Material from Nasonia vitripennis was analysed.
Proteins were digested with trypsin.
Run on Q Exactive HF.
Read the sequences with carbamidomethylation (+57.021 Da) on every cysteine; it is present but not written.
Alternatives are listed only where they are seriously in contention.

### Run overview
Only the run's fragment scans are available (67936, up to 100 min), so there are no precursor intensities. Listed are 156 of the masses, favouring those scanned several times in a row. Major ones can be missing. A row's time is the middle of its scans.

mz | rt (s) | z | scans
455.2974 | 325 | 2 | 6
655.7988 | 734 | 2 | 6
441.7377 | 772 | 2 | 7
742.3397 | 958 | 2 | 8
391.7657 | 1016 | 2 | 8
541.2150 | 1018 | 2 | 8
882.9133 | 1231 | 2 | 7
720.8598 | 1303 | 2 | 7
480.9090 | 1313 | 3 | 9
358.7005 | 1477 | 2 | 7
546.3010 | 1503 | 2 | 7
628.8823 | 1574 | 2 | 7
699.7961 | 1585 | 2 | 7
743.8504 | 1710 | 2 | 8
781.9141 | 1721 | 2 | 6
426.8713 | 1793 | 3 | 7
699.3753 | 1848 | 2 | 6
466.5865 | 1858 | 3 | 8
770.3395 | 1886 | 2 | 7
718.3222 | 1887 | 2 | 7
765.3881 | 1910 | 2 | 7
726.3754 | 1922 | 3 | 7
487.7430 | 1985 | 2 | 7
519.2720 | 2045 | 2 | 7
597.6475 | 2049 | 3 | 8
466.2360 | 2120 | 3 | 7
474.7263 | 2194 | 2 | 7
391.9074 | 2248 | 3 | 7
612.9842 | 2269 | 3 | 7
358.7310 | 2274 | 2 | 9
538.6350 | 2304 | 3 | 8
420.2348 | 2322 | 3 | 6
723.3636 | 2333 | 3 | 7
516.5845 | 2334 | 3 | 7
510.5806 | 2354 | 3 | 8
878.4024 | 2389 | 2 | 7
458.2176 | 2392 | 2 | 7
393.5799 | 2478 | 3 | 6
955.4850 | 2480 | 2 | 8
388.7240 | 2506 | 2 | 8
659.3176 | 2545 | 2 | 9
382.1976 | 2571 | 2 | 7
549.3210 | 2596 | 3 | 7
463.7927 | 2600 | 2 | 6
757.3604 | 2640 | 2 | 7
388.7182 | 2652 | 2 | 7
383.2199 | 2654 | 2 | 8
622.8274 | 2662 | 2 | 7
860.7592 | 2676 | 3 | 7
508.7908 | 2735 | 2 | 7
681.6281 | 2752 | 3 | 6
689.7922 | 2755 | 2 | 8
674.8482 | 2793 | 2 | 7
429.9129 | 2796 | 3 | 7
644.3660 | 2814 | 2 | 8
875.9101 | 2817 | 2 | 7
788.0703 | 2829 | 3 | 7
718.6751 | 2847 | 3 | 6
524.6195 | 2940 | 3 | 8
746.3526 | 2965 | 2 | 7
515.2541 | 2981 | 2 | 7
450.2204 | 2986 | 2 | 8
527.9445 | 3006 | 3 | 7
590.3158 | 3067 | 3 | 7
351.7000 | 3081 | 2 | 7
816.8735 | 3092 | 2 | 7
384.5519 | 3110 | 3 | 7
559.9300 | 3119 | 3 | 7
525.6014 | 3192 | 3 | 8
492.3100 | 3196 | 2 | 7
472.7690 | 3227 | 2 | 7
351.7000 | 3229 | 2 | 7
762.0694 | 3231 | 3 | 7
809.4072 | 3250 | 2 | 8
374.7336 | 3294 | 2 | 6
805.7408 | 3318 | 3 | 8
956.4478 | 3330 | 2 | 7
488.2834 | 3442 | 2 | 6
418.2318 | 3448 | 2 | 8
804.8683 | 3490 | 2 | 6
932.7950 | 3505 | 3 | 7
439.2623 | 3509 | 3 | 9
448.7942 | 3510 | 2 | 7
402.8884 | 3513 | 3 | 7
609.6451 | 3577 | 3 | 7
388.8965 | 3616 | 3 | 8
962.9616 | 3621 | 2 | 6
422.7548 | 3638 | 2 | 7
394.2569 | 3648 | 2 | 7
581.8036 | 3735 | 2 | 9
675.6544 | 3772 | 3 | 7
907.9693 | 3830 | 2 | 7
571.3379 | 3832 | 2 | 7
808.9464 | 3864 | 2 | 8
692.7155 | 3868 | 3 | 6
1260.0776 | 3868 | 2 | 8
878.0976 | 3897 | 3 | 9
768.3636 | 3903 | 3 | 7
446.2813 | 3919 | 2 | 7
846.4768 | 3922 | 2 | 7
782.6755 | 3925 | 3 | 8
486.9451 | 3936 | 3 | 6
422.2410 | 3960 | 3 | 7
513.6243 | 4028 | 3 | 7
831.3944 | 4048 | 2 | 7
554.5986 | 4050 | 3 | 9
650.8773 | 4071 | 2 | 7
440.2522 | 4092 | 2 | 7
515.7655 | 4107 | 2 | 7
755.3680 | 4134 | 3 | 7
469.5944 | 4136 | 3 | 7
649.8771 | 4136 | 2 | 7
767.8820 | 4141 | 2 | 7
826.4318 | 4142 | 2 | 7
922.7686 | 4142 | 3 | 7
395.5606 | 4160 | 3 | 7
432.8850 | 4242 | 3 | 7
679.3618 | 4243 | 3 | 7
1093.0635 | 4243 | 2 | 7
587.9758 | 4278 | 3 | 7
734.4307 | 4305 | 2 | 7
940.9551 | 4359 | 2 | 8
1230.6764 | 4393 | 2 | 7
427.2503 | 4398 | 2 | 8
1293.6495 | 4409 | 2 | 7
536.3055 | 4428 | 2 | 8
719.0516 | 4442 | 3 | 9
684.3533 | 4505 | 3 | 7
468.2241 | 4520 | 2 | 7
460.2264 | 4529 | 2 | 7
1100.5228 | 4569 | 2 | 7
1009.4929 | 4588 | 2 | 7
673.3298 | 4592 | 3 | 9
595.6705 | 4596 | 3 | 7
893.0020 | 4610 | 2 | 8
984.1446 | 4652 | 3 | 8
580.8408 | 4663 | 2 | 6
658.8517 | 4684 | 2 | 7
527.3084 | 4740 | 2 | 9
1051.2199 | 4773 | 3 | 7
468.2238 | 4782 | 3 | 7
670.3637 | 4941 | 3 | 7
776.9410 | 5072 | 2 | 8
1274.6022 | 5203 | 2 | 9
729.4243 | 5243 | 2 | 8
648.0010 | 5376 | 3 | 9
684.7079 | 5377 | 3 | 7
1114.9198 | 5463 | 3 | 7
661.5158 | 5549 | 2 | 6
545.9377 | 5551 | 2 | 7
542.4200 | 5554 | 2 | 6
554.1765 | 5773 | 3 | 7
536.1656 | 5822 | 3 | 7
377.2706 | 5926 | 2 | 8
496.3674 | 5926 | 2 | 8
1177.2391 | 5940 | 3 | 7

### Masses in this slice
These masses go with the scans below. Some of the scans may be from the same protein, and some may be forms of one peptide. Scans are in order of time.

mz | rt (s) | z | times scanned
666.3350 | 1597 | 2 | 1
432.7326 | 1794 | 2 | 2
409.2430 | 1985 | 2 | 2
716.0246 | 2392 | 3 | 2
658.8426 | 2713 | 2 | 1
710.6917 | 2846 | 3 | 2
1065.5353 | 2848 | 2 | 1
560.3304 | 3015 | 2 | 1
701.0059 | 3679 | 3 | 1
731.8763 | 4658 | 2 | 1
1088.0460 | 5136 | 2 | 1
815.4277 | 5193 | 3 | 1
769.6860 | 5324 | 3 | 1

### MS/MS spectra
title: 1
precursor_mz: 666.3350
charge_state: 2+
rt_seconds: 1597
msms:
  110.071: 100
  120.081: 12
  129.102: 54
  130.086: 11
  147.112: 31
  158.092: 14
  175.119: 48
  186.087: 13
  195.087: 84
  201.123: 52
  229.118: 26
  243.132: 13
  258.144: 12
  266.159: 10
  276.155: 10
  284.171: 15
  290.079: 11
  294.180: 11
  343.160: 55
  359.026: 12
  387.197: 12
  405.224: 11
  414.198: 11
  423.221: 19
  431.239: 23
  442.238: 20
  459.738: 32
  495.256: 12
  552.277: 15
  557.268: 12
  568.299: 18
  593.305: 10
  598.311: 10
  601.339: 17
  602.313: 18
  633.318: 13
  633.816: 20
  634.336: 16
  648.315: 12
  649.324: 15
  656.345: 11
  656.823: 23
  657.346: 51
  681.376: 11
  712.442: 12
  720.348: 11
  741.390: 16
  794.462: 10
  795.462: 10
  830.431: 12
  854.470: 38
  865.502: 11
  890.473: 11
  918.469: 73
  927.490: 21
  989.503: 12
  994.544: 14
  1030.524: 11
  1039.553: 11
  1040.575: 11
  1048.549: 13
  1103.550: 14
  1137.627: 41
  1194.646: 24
Assignments:
175.119 → y(1) +R
918.469 → y(7)
459.738 → y(7)^2+
989.503 → y(8) +A
495.256 → y(8)^2+
1103.550 → y(9) +N
552.277 → y(9)^2+
229.118 → b(2) +DI
343.160 → b(3) +N
414.198 → b(4) +A
158.092 → y(1)-17
854.470 → y(7)-64
1039.553 → y(9)-64
201.123 → a(2)
634.336 → parent-64^2+
Shortlist:
1. DINAPEEM(ox)KIR, very likely, 90%
Protein: Eukaryotic translation initiation factor 3 subunit E (A0A7M7G5Q9)
Looks chimeric with: HGPISVAIDASHK (2+, m/z 666.36): y(1) 147.112, b(2) 195.087, y(2) 284.171, b(4) 405.224, y(4) 442.238, y(5) 557.268, y(7) 741.390, b(9) 890.473, y(9) 927.490, y(10) 1040.575, y(11) 1137.627, y(12) 1194.646

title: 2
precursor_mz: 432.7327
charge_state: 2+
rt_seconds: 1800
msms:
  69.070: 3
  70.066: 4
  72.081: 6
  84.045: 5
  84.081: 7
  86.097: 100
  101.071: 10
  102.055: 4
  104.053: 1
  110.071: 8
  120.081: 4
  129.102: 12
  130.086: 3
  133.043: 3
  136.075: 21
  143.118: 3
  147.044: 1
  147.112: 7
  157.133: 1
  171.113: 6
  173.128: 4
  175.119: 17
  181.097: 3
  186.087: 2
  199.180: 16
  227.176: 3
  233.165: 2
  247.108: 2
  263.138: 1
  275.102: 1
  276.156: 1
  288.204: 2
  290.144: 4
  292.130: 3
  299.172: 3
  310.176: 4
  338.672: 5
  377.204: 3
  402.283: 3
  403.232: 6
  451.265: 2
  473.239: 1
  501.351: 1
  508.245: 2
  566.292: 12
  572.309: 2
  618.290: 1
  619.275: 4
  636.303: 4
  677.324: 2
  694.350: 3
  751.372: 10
Assignments:
175.119 → y(1) +R
290.144 → y(2) +D
403.232 → y(3) +L
566.292 → y(4) +Y
694.350 → y(5) +Q
751.372 → y(6) +G
171.113 → b(2) +IG
299.172 → b(3) +Q
677.324 → y(5)-17
338.672 → y(5)-18^2+
143.118 → a(2)
186.087 → int GQ
292.130 → int QY
84.045 → Imm-Q-17
86.097 → Imm-L/I
101.071 → Imm-Q
136.075 → Imm-Y
Shortlist:
1. IGQYLDR, near certain, 99%
Protein: Eukaryotic translation initiation factor 3 subunit E (A0A7M7G5Q9)

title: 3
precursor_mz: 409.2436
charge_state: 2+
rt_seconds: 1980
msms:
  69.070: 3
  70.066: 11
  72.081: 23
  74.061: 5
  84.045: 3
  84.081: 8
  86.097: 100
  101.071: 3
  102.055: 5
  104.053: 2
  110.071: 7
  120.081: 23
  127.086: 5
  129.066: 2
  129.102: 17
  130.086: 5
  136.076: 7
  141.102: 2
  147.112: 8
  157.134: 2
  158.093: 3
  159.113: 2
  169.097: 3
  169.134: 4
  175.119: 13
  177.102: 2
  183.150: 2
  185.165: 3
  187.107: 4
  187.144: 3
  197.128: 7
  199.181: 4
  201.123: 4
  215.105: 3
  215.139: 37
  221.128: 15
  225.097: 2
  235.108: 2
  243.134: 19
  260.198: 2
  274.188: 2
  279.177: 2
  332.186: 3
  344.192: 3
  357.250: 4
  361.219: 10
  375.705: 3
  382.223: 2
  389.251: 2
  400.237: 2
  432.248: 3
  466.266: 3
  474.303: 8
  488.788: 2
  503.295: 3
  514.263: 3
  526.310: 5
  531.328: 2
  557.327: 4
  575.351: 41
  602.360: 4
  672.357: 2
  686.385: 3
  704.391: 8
Assignments:
175.119 → y(1) +R
274.188 → y(2) +V
361.219 → y(3) +S
474.303 → y(4) +L
575.351 → y(5) +T
704.391 → y(6) +E
243.134 → b(2) +IE
158.093 → y(1)-17
344.192 → y(3)-17
279.177 → y(5)-18^2+
686.385 → y(6)-18
215.139 → a(2)
400.237 → parent-18^2+
159.113 → int SV-28
169.097 → int SV-18
187.107 → int SV
201.123 → int LS
72.081 → Imm-V
74.061 → Imm-T
84.045 → Imm-E-18
86.097 → Imm-L/I
102.055 → Imm-E
Shortlist:
1. IETLSVR, near certain, 99%
Protein: Eukaryotic translation initiation factor 3 subunit E (A0A7M7G5Q9)

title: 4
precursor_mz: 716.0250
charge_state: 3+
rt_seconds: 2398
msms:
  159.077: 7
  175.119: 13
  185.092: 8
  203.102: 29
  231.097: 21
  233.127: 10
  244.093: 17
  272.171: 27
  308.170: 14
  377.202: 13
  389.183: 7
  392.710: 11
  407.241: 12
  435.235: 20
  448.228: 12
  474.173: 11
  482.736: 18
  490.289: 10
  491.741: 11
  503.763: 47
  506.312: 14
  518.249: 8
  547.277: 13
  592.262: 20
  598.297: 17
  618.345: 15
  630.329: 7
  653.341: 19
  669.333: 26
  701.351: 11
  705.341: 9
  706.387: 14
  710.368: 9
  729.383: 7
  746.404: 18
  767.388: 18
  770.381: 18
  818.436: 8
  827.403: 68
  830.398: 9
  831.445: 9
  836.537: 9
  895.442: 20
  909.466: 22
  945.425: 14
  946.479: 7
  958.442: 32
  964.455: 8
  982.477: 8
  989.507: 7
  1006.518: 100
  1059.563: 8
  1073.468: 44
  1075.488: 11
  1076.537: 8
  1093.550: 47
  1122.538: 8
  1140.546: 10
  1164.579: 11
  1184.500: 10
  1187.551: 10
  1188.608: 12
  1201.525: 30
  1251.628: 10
Assignments:
377.202 → y(3) +TEK
490.289 → y(4) +L
618.345 → y(5) +Q
746.404 → y(6) +Q
909.466 → y(7) +Y
1006.518 → y(8) +P
503.763 → y(8)^2+
1093.550 → y(9) +S
547.277 → y(9)^2+
1164.579 → y(10) +A
1251.628 → y(11) +S
308.170 → b(3) +LGH
407.241 → b(4) +V
506.312 → b(5) +V
653.341 → b(6) +M(ox)
710.368 → b(7) +G
767.388 → b(8) +G
895.442 → b(9) +Q
448.228 → b(9)^2+
982.477 → b(10) +S
491.741 → b(10)^2+
1140.546 → b(12) +AS
729.383 → y(6)-17
989.507 → y(8)-17
1076.537 → y(9)-17
831.445 → b(9)-64
964.455 → b(10)-18
482.736 → b(10)-18^2+
518.249 → b(11)-18^2+
1122.538 → b(12)-18
159.077 → int SA
185.092 → int SP
203.102 → int TE-28
231.097 → int TE
389.183 → int PYQ
Shortlist:
1. LGHVVM(ox)GGQSASPYQQLTEK, near certain, 99%
Protein: Eukaryotic translation initiation factor 3 subunit E (A0A7M7G5Q9)
Looks chimeric with: RGGETTVEDELQQAQHVHN (3+, m/z 716.67): y(6) 705.341, b(8) 830.398, b(9) 945.425, b(11) 1187.551

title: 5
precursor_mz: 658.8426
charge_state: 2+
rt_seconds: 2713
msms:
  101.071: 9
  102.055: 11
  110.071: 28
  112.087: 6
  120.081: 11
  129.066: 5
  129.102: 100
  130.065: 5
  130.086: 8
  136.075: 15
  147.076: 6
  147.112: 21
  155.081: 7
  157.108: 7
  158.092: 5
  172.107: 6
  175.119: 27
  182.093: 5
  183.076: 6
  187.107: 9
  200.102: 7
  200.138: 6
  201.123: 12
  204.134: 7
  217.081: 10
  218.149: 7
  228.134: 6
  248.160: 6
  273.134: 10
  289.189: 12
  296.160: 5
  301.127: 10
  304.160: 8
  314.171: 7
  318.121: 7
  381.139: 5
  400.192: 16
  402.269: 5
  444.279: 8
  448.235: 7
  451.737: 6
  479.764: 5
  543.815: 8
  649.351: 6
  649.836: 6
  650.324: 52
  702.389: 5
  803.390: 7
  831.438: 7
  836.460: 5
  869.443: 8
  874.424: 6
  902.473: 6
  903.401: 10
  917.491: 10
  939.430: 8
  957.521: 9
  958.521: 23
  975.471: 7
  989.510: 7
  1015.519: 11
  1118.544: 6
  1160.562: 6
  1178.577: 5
Assignments:
175.119 → y(1) +R
448.235 → y(3) +LC
917.491 → y(7)
1160.562 → y(9) +QD
400.192 → b(3) +RQD
869.443 → b(7)
157.108 → y(1)-18
158.092 → y(1)-17
318.121 → y(2)-17
649.836 → parent-18^2+
650.324 → parent-17^2+
101.071 → Imm-Q
102.055 → Imm-E
112.087 → Imm-R-17
Shortlist:
1. RQDILNELCR, very likely, 90%
Protein: Eukaryotic translation initiation factor 3 subunit E (A0A7M7G5Q9)
Looks chimeric with: QAESAENWIAAK (2+, m/z 659.32): y(1) 147.112, b(2) 200.102, y(2) 218.149, y(4) 402.269, y(6) 702.389, y(7) 831.438, y(8) 902.473, y(10) 1118.544

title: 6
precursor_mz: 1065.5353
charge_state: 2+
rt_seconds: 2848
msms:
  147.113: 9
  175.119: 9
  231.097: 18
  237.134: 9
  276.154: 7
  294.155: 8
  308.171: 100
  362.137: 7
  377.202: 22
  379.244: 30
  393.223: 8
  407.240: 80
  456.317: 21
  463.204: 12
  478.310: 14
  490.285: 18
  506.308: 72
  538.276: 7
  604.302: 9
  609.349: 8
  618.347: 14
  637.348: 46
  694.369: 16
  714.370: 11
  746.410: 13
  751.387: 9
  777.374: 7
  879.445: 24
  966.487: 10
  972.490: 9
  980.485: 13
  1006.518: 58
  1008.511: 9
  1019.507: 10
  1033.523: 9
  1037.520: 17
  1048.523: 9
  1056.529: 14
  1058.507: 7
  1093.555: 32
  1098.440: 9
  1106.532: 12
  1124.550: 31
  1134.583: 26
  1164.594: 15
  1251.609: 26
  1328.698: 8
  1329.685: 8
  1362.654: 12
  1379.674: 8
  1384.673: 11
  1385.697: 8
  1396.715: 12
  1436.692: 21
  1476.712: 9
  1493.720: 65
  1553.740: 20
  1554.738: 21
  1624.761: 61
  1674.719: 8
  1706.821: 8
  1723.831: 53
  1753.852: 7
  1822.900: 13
Compared with scan 4, this peptide measures about 16.00 Da lighter. Shared peaks include scan 4's y(3), y(4), y(5), y(6), y(8), y(9), y(10) and y(11). Shifted by that mass: scan 4's b(6) to 637.348, b(7) to 694.369, b(8) to 751.387, b(9) to 879.445, b(10) to 966.487.
Assignments:
147.113 → y(1) +K
276.154 → y(2) +E
377.202 → y(3) +T
490.285 → y(4) +L
618.347 → y(5) +Q
746.410 → y(6) +Q
1006.518 → y(8) +PY
1093.555 → y(9) +S
1164.594 → y(10) +A
1251.609 → y(11) +S
1379.674 → y(12) +Q
1436.692 → y(13) +G
1493.720 → y(14) +G
1624.761 → y(15) +M
1723.831 → y(16) +V
1822.900 → y(17) +V
980.485 → y(18)^2+ +H
308.171 → b(3) +LGH
407.240 → b(4) +V
506.308 → b(5) +V
637.348 → b(6) +M
694.369 → b(7) +G
751.387 → b(8) +G
879.445 → b(9) +Q
966.487 → b(10) +S
1037.520 → b(11) +A
1124.550 → b(12) +S
1384.673 → b(14) +PY
1753.852 → b(17) +QQL
1362.654 → y(12)-17
1476.712 → y(14)-17
1706.821 → y(16)-17
1019.507 → b(11)-18
1106.532 → b(12)-18
379.244 → a(4)
478.310 → a(5)
1056.529 → parent-18^2+
231.097 → int TE
237.134 → int HV
294.155 → int GHV
393.223 → int GHVV
Shortlist:
1. LGHVVMGGQSASPYQQLTEK, near certain, 99%
Protein: Eukaryotic translation initiation factor 3 subunit E (A0A7M7G5Q9)

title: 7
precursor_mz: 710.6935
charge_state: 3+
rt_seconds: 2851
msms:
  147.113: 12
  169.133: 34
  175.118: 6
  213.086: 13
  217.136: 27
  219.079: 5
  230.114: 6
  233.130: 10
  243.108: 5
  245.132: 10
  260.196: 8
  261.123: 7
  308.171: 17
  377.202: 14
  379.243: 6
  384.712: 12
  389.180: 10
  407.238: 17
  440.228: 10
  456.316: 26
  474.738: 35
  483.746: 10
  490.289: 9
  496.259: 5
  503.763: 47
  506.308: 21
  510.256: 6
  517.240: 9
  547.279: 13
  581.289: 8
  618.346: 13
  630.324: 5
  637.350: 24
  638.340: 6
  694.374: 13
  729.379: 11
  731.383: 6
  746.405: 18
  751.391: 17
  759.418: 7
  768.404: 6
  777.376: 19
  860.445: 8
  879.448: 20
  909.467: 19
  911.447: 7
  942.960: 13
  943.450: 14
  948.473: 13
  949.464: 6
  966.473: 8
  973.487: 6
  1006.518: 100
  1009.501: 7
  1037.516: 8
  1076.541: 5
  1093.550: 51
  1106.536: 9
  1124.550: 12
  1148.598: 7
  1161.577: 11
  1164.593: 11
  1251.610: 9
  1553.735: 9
Same neutral mass as scan 6, in a different charge state and at about the same time. Recurring here: that scan's y(3), y(4), y(5), y(6), y(8), y(9), y(10) and y(11).
Assignments:
147.113 → y(1) +K
377.202 → y(3) +TE
490.289 → y(4) +L
618.346 → y(5) +Q
746.405 → y(6) +Q
909.467 → y(7) +Y
1006.518 → y(8) +P
503.763 → y(8)^2+
1093.550 → y(9) +S
547.279 → y(9)^2+
1164.593 → y(10) +A
1251.610 → y(11) +S
308.171 → b(3) +LGH
407.238 → b(4) +V
506.308 → b(5) +V
637.350 → b(6) +M
694.374 → b(7) +G
751.391 → b(8) +G
879.448 → b(9) +Q
440.228 → b(9)^2+
966.473 → b(10) +S
483.746 → b(10)^2+
1037.516 → b(11) +A
1124.550 → b(12) +S
729.379 → y(6)-17
948.473 → b(10)-18
474.738 → b(10)-18^2+
510.256 → b(11)-18^2+
1106.536 → b(12)-18
379.243 → a(4)
233.130 → int PY-28
243.108 → int GGQ
261.123 → int PY
389.180 → int PYQ
517.240 → int PYQQ
630.324 → int PYQQL
Shortlist:
1. LGHVVMGGQSASPYQQLTEK, near certain, 99%
Protein: Eukaryotic translation initiation factor 3 subunit E (A0A7M7G5Q9)

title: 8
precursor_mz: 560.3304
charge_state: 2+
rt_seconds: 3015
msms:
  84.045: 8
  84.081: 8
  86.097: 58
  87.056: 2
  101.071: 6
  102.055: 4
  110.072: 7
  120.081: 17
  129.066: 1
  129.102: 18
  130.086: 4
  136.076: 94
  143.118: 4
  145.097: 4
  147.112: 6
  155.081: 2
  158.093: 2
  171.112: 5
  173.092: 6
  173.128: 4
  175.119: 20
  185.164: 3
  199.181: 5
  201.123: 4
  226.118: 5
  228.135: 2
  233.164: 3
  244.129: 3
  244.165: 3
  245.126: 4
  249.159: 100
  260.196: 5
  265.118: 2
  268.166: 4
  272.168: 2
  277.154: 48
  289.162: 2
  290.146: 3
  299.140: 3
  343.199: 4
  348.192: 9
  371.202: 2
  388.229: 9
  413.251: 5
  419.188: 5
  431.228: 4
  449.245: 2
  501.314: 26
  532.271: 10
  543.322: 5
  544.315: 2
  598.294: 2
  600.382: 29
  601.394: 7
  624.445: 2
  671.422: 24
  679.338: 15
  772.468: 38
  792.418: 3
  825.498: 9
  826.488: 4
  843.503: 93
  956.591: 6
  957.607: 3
Assignments:
175.119 → y(1) +R
289.162 → y(2) +N
388.229 → y(3) +V
501.314 → y(4) +I
600.382 → y(5) +V
671.422 → y(6) +A
772.468 → y(7) +T
843.503 → y(8) +A
956.591 → y(9) +L
277.154 → b(2) +YL
348.192 → b(3) +A
158.093 → y(1)-17
371.202 → y(3)-17
825.498 → y(8)-18
413.251 → y(8)-18^2+
431.228 → b(4)-18
249.159 → a(2)
143.118 → int AV-28
145.097 → int AT-28
155.081 → int AT-18
171.112 → int AV
173.092 → int AT
226.118 → int ATA-18
244.129 → int ATA
343.199 → int ATAV
86.097 → Imm-L/I
87.056 → Imm-N
136.076 → Imm-Y
Shortlist:
1. YLATAVIVNR, near certain, 99%
Protein: Eukaryotic translation initiation factor 3 subunit E (A0A7M7G5Q9)

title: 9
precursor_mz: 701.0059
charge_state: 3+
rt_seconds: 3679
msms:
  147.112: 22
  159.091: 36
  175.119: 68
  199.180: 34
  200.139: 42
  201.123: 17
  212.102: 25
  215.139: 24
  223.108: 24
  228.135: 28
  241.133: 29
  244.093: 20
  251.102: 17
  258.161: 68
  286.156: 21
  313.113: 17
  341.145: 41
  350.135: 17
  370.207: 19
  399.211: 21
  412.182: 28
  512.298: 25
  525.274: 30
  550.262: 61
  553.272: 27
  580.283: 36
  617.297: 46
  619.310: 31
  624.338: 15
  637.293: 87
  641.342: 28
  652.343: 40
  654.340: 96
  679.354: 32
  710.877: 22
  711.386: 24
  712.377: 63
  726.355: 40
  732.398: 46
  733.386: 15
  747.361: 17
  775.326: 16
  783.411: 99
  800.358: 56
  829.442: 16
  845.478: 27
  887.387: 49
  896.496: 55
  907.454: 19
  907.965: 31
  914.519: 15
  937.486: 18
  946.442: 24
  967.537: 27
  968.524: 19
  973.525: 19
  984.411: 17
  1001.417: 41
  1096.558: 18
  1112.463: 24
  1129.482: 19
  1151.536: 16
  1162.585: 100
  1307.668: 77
Assignments: none
Shortlist: unknown
Seems to contain ions of: LLKDDFLQQNSYSPYDR (3+, m/z 701.34): y(1) 175.119, y(4) 550.262, y(5) 637.293, y(6) 800.358, b(7) 845.478, y(7) 887.387

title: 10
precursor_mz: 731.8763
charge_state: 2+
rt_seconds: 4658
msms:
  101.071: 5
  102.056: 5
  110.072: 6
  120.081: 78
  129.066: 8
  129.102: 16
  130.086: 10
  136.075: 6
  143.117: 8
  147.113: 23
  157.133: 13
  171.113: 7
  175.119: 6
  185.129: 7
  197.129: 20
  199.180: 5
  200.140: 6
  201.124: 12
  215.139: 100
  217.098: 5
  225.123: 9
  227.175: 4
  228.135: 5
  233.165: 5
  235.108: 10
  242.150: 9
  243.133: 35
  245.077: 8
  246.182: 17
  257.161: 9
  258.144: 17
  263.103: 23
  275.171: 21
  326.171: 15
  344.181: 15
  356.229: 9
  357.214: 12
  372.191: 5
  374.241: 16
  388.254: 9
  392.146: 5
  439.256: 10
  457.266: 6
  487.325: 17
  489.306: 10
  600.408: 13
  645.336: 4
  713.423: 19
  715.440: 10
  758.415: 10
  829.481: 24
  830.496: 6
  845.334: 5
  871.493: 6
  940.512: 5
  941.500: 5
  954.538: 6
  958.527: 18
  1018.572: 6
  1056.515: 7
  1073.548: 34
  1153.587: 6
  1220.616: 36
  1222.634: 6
Assignments:
147.113 → y(1) +K
246.182 → y(2) +V
374.241 → y(3) +Q
487.325 → y(4) +L
600.408 → y(5) +L
715.440 → y(6) +D
829.481 → y(7) +N
958.527 → y(8) +E
1073.548 → y(9) +D
1220.616 → y(10) +F
243.133 → b(2) +EI
129.102 → y(1)-18
130.086 → y(1)-17
356.229 → y(3)-18
357.214 → y(3)-17
940.512 → y(8)-18
941.500 → y(8)-17
1056.515 → y(9)-17
225.123 → b(2)-18
372.191 → b(3)-18
845.334 → b(7)-18
102.056 → a(1)
215.139 → a(2)
199.180 → int LL-28
200.140 → int QV-28
227.175 → int LL
228.135 → int QV
235.108 → int FD-28
242.150 → int LQ
245.077 → int DE
263.103 → int FD
392.146 → int FDE
101.071 → Imm-Q
120.081 → Imm-F
Shortlist:
1. EIFDENDLLQVK, near certain, 99%
Protein: Eukaryotic translation initiation factor 3 subunit E (A0A7M7G5Q9)

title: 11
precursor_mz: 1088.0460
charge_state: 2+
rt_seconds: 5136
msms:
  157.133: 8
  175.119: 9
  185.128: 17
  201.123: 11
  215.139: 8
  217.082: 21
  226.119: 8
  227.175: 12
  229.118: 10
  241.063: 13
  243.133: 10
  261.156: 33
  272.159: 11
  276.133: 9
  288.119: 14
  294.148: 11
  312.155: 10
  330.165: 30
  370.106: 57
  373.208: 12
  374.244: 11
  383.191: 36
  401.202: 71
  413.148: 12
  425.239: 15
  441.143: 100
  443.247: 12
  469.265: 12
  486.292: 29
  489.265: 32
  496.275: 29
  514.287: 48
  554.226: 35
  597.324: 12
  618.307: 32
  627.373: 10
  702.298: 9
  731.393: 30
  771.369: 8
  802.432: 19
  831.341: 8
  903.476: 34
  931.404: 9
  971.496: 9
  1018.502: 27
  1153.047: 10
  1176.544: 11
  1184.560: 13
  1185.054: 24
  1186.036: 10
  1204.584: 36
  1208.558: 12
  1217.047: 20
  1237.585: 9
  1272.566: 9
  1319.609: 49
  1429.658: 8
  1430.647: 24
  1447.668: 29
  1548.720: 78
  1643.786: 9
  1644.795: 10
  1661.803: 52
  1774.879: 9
Assignments:
261.156 → y(2) +NK
374.244 → y(3) +I
489.265 → y(4) +D
618.307 → y(5) +E
731.393 → y(6) +L
802.432 → y(7) +A
903.476 → y(8) +T
1018.502 → y(9) +D
1204.584 → y(10) +W
1319.609 → y(11) +D
1447.668 → y(12) +Q
1548.720 → y(13) +T
1661.803 → y(14) +L
1774.879 → y(15) +I
185.128 → b(2) +LA
272.159 → b(3) +S
401.202 → b(4) +E
514.287 → b(5) +I
627.373 → b(6) +L
971.496 → b(9) +TQD
1429.658 → y(12)-18
1430.647 → y(12)-17
1643.786 → y(14)-18
383.191 → b(4)-18
496.275 → b(5)-18
157.133 → a(2)
373.208 → a(4)
486.292 → a(5)
201.123 → int DI-28
215.139 → int LT
217.082 → int SE
227.175 → int IL
229.118 → int DI
243.133 → int EI
288.119 → int ASE
312.155 → int SEI-18
330.165 → int SEI
443.247 → int SEIL
1644.795 → y(14)-18 isotope
Shortlist:
1. LASEILTQDWDTALEDINK, near certain, 99%
Protein: Eukaryotic translation initiation factor 3 subunit E (A0A7M7G5Q9)

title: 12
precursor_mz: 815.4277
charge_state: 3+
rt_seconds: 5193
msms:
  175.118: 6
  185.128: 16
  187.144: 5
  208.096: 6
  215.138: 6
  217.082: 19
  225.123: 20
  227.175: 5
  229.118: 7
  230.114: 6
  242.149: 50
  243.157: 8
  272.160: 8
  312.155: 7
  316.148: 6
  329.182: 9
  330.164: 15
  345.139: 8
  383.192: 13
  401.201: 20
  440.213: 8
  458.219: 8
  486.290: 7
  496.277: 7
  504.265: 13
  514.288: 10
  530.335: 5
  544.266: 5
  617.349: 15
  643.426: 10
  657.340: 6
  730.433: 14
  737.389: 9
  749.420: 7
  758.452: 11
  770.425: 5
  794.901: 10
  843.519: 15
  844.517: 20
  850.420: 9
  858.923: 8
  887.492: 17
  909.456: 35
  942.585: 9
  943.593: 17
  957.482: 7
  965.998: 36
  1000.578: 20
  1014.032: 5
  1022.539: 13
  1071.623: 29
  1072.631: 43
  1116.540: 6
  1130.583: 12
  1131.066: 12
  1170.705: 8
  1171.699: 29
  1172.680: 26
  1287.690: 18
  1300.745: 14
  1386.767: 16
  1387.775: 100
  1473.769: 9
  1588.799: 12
Against scan 11, this peptide measures about 269.18 Da heavier. Shared peaks include scan 11's b(2), b(3), b(4) and b(5). Shifted by that mass: scan 11's y(2) to 530.335 (y(4) here), y(3) to 643.426 (y(5) here), y(4) to 758.452 (y(6) here), y(5) to 887.492 (y(7) here), y(6) to 1000.578 (y(8) here).
Assignments:
175.118 → y(1) +R
530.335 → y(4) +NKL
643.426 → y(5) +I
758.452 → y(6) +D
887.492 → y(7) +E
1000.578 → y(8) +L
1071.623 → y(9) +A
1287.690 → y(11) +DT
1473.769 → y(12) +W
737.389 → y(12)^2+
1588.799 → y(13) +D
794.901 → y(13)^2+
858.923 → y(14)^2+ +Q
909.456 → y(15)^2+ +T
965.998 → y(16)^2+ +L
1022.539 → y(17)^2+ +I
1130.583 → y(19)^2+ +SE
185.128 → b(2) +LA
272.160 → b(3) +S
401.201 → b(4) +E
514.288 → b(5) +I
850.420 → y(14)-17^2+
957.482 → y(16)-17^2+
1014.032 → y(17)-17^2+
383.192 → b(4)-18
496.277 → b(5)-18
486.290 → a(5)
187.144 → int LT-28
215.138 → int LT
217.082 → int SE
227.175 → int IL
229.118 → int DI
230.114 → int TQ
312.155 → int SEI-18
330.164 → int SEI
345.139 → int TQD
Shortlist:
1. LASEILTQDWDTALEDINKLR, near certain, 99%
Protein: Eukaryotic translation initiation factor 3 subunit E (A0A7M7G5Q9)
Looks chimeric with: LQSEVEVLIIDLEK (2+, m/z 814.46): b(2) 242.149, b(3) 329.182, y(4) 504.265, y(5) 617.349, y(6) 730.433, y(7) 843.519, y(8) 942.585, y(10) 1170.705, y(12) 1386.767

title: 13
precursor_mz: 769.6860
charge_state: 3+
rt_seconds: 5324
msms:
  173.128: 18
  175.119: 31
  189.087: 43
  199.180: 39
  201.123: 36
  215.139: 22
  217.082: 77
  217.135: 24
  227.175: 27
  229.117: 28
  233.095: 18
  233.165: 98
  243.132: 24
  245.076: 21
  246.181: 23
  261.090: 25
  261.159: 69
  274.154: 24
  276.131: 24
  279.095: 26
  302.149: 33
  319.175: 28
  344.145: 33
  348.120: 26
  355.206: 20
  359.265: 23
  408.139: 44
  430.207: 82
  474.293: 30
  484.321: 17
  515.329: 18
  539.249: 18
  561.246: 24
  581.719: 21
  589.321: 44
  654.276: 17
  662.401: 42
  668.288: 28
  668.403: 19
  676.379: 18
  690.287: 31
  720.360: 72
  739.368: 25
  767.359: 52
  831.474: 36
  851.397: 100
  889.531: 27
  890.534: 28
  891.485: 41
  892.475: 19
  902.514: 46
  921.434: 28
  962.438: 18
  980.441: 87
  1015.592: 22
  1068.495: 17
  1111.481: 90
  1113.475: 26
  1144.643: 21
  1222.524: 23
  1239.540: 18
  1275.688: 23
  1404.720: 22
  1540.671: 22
Assignments:
246.181 → y(2) +VK
359.265 → y(3) +L
474.293 → y(4) +D
589.321 → y(5) +D
720.360 → y(6) +M
851.397 → y(7) +M
980.441 → y(8) +E
1111.481 → y(9) +M
1239.540 → y(10) +Q
1540.671 → y(13) +PGF
261.159 → b(2) +FL
539.249 → b(4) +YD
668.288 → b(5) +E
767.359 → b(6) +V
921.434 → b(8) +PG
1068.495 → b(9) +F
962.438 → y(8)-18
1222.524 → y(10)-17
233.165 → a(2)
739.368 → a(6)
302.149 → int PGF
344.145 → int DEV
408.139 → int YDE
430.207 → int PGFQ
561.246 → int PGFQM
690.287 → int PGFQME
Shortlist:
1. FLYDEVPGFQMEMMDDLVK, near certain, 99%
Protein: Eukaryotic translation initiation factor 3 subunit E (A0A7M7G5Q9)
Looks chimeric with: SEMLESLLEMEIAYSLLHAK (3+, m/z 769.73): b(2) 217.082, b(3) 348.120, y(3) 355.206, y(6) 668.403, y(7) 831.474, y(8) 902.514, y(9) 1015.592, y(12) 1404.720

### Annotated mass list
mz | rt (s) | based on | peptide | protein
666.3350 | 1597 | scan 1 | DINAPEEM(ox)KIR | Eukaryotic translation initiation factor 3 subunit E (A0A7M7G5Q9)
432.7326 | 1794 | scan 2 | IGQYLDR | Eukaryotic translation initiation factor 3 subunit E (A0A7M7G5Q9)
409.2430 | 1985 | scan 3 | IETLSVR | Eukaryotic translation initiation factor 3 subunit E (A0A7M7G5Q9)
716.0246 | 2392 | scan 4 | LGHVVM(ox)GGQSASPYQQLTEK | Eukaryotic translation initiation factor 3 subunit E (A0A7M7G5Q9)
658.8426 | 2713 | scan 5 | RQDILNELCR | Eukaryotic translation initiation factor 3 subunit E (A0A7M7G5Q9)
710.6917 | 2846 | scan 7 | LGHVVMGGQSASPYQQLTEK | Eukaryotic translation initiation factor 3 subunit E (A0A7M7G5Q9)
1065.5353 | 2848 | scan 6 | LGHVVMGGQSASPYQQLTEK | Eukaryotic translation initiation factor 3 subunit E (A0A7M7G5Q9)
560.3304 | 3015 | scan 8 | YLATAVIVNR | Eukaryotic translation initiation factor 3 subunit E (A0A7M7G5Q9)
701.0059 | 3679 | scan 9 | unassigned | -
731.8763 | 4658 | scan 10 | EIFDENDLLQVK | Eukaryotic translation initiation factor 3 subunit E (A0A7M7G5Q9)
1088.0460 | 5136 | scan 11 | LASEILTQDWDTALEDINK | Eukaryotic translation initiation factor 3 subunit E (A0A7M7G5Q9)
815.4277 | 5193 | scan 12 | LASEILTQDWDTALEDINKLR | Eukaryotic translation initiation factor 3 subunit E (A0A7M7G5Q9)
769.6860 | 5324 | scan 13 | FLYDEVPGFQMEMMDDLVK | Eukaryotic translation initiation factor 3 subunit E (A0A7M7G5Q9)

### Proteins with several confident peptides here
- Scans 1, 2, 3, 4, 5, 6, 7, 8, 10, 11, 12 and 13: 10 peptides of Eukaryotic translation initiation factor 3 subunit E (A0A7M7G5Q9). These scans cover residues 10-16, 30-41, 64-84, 117-135, 175-195, 259-268 and 388-414 of its 438 residues.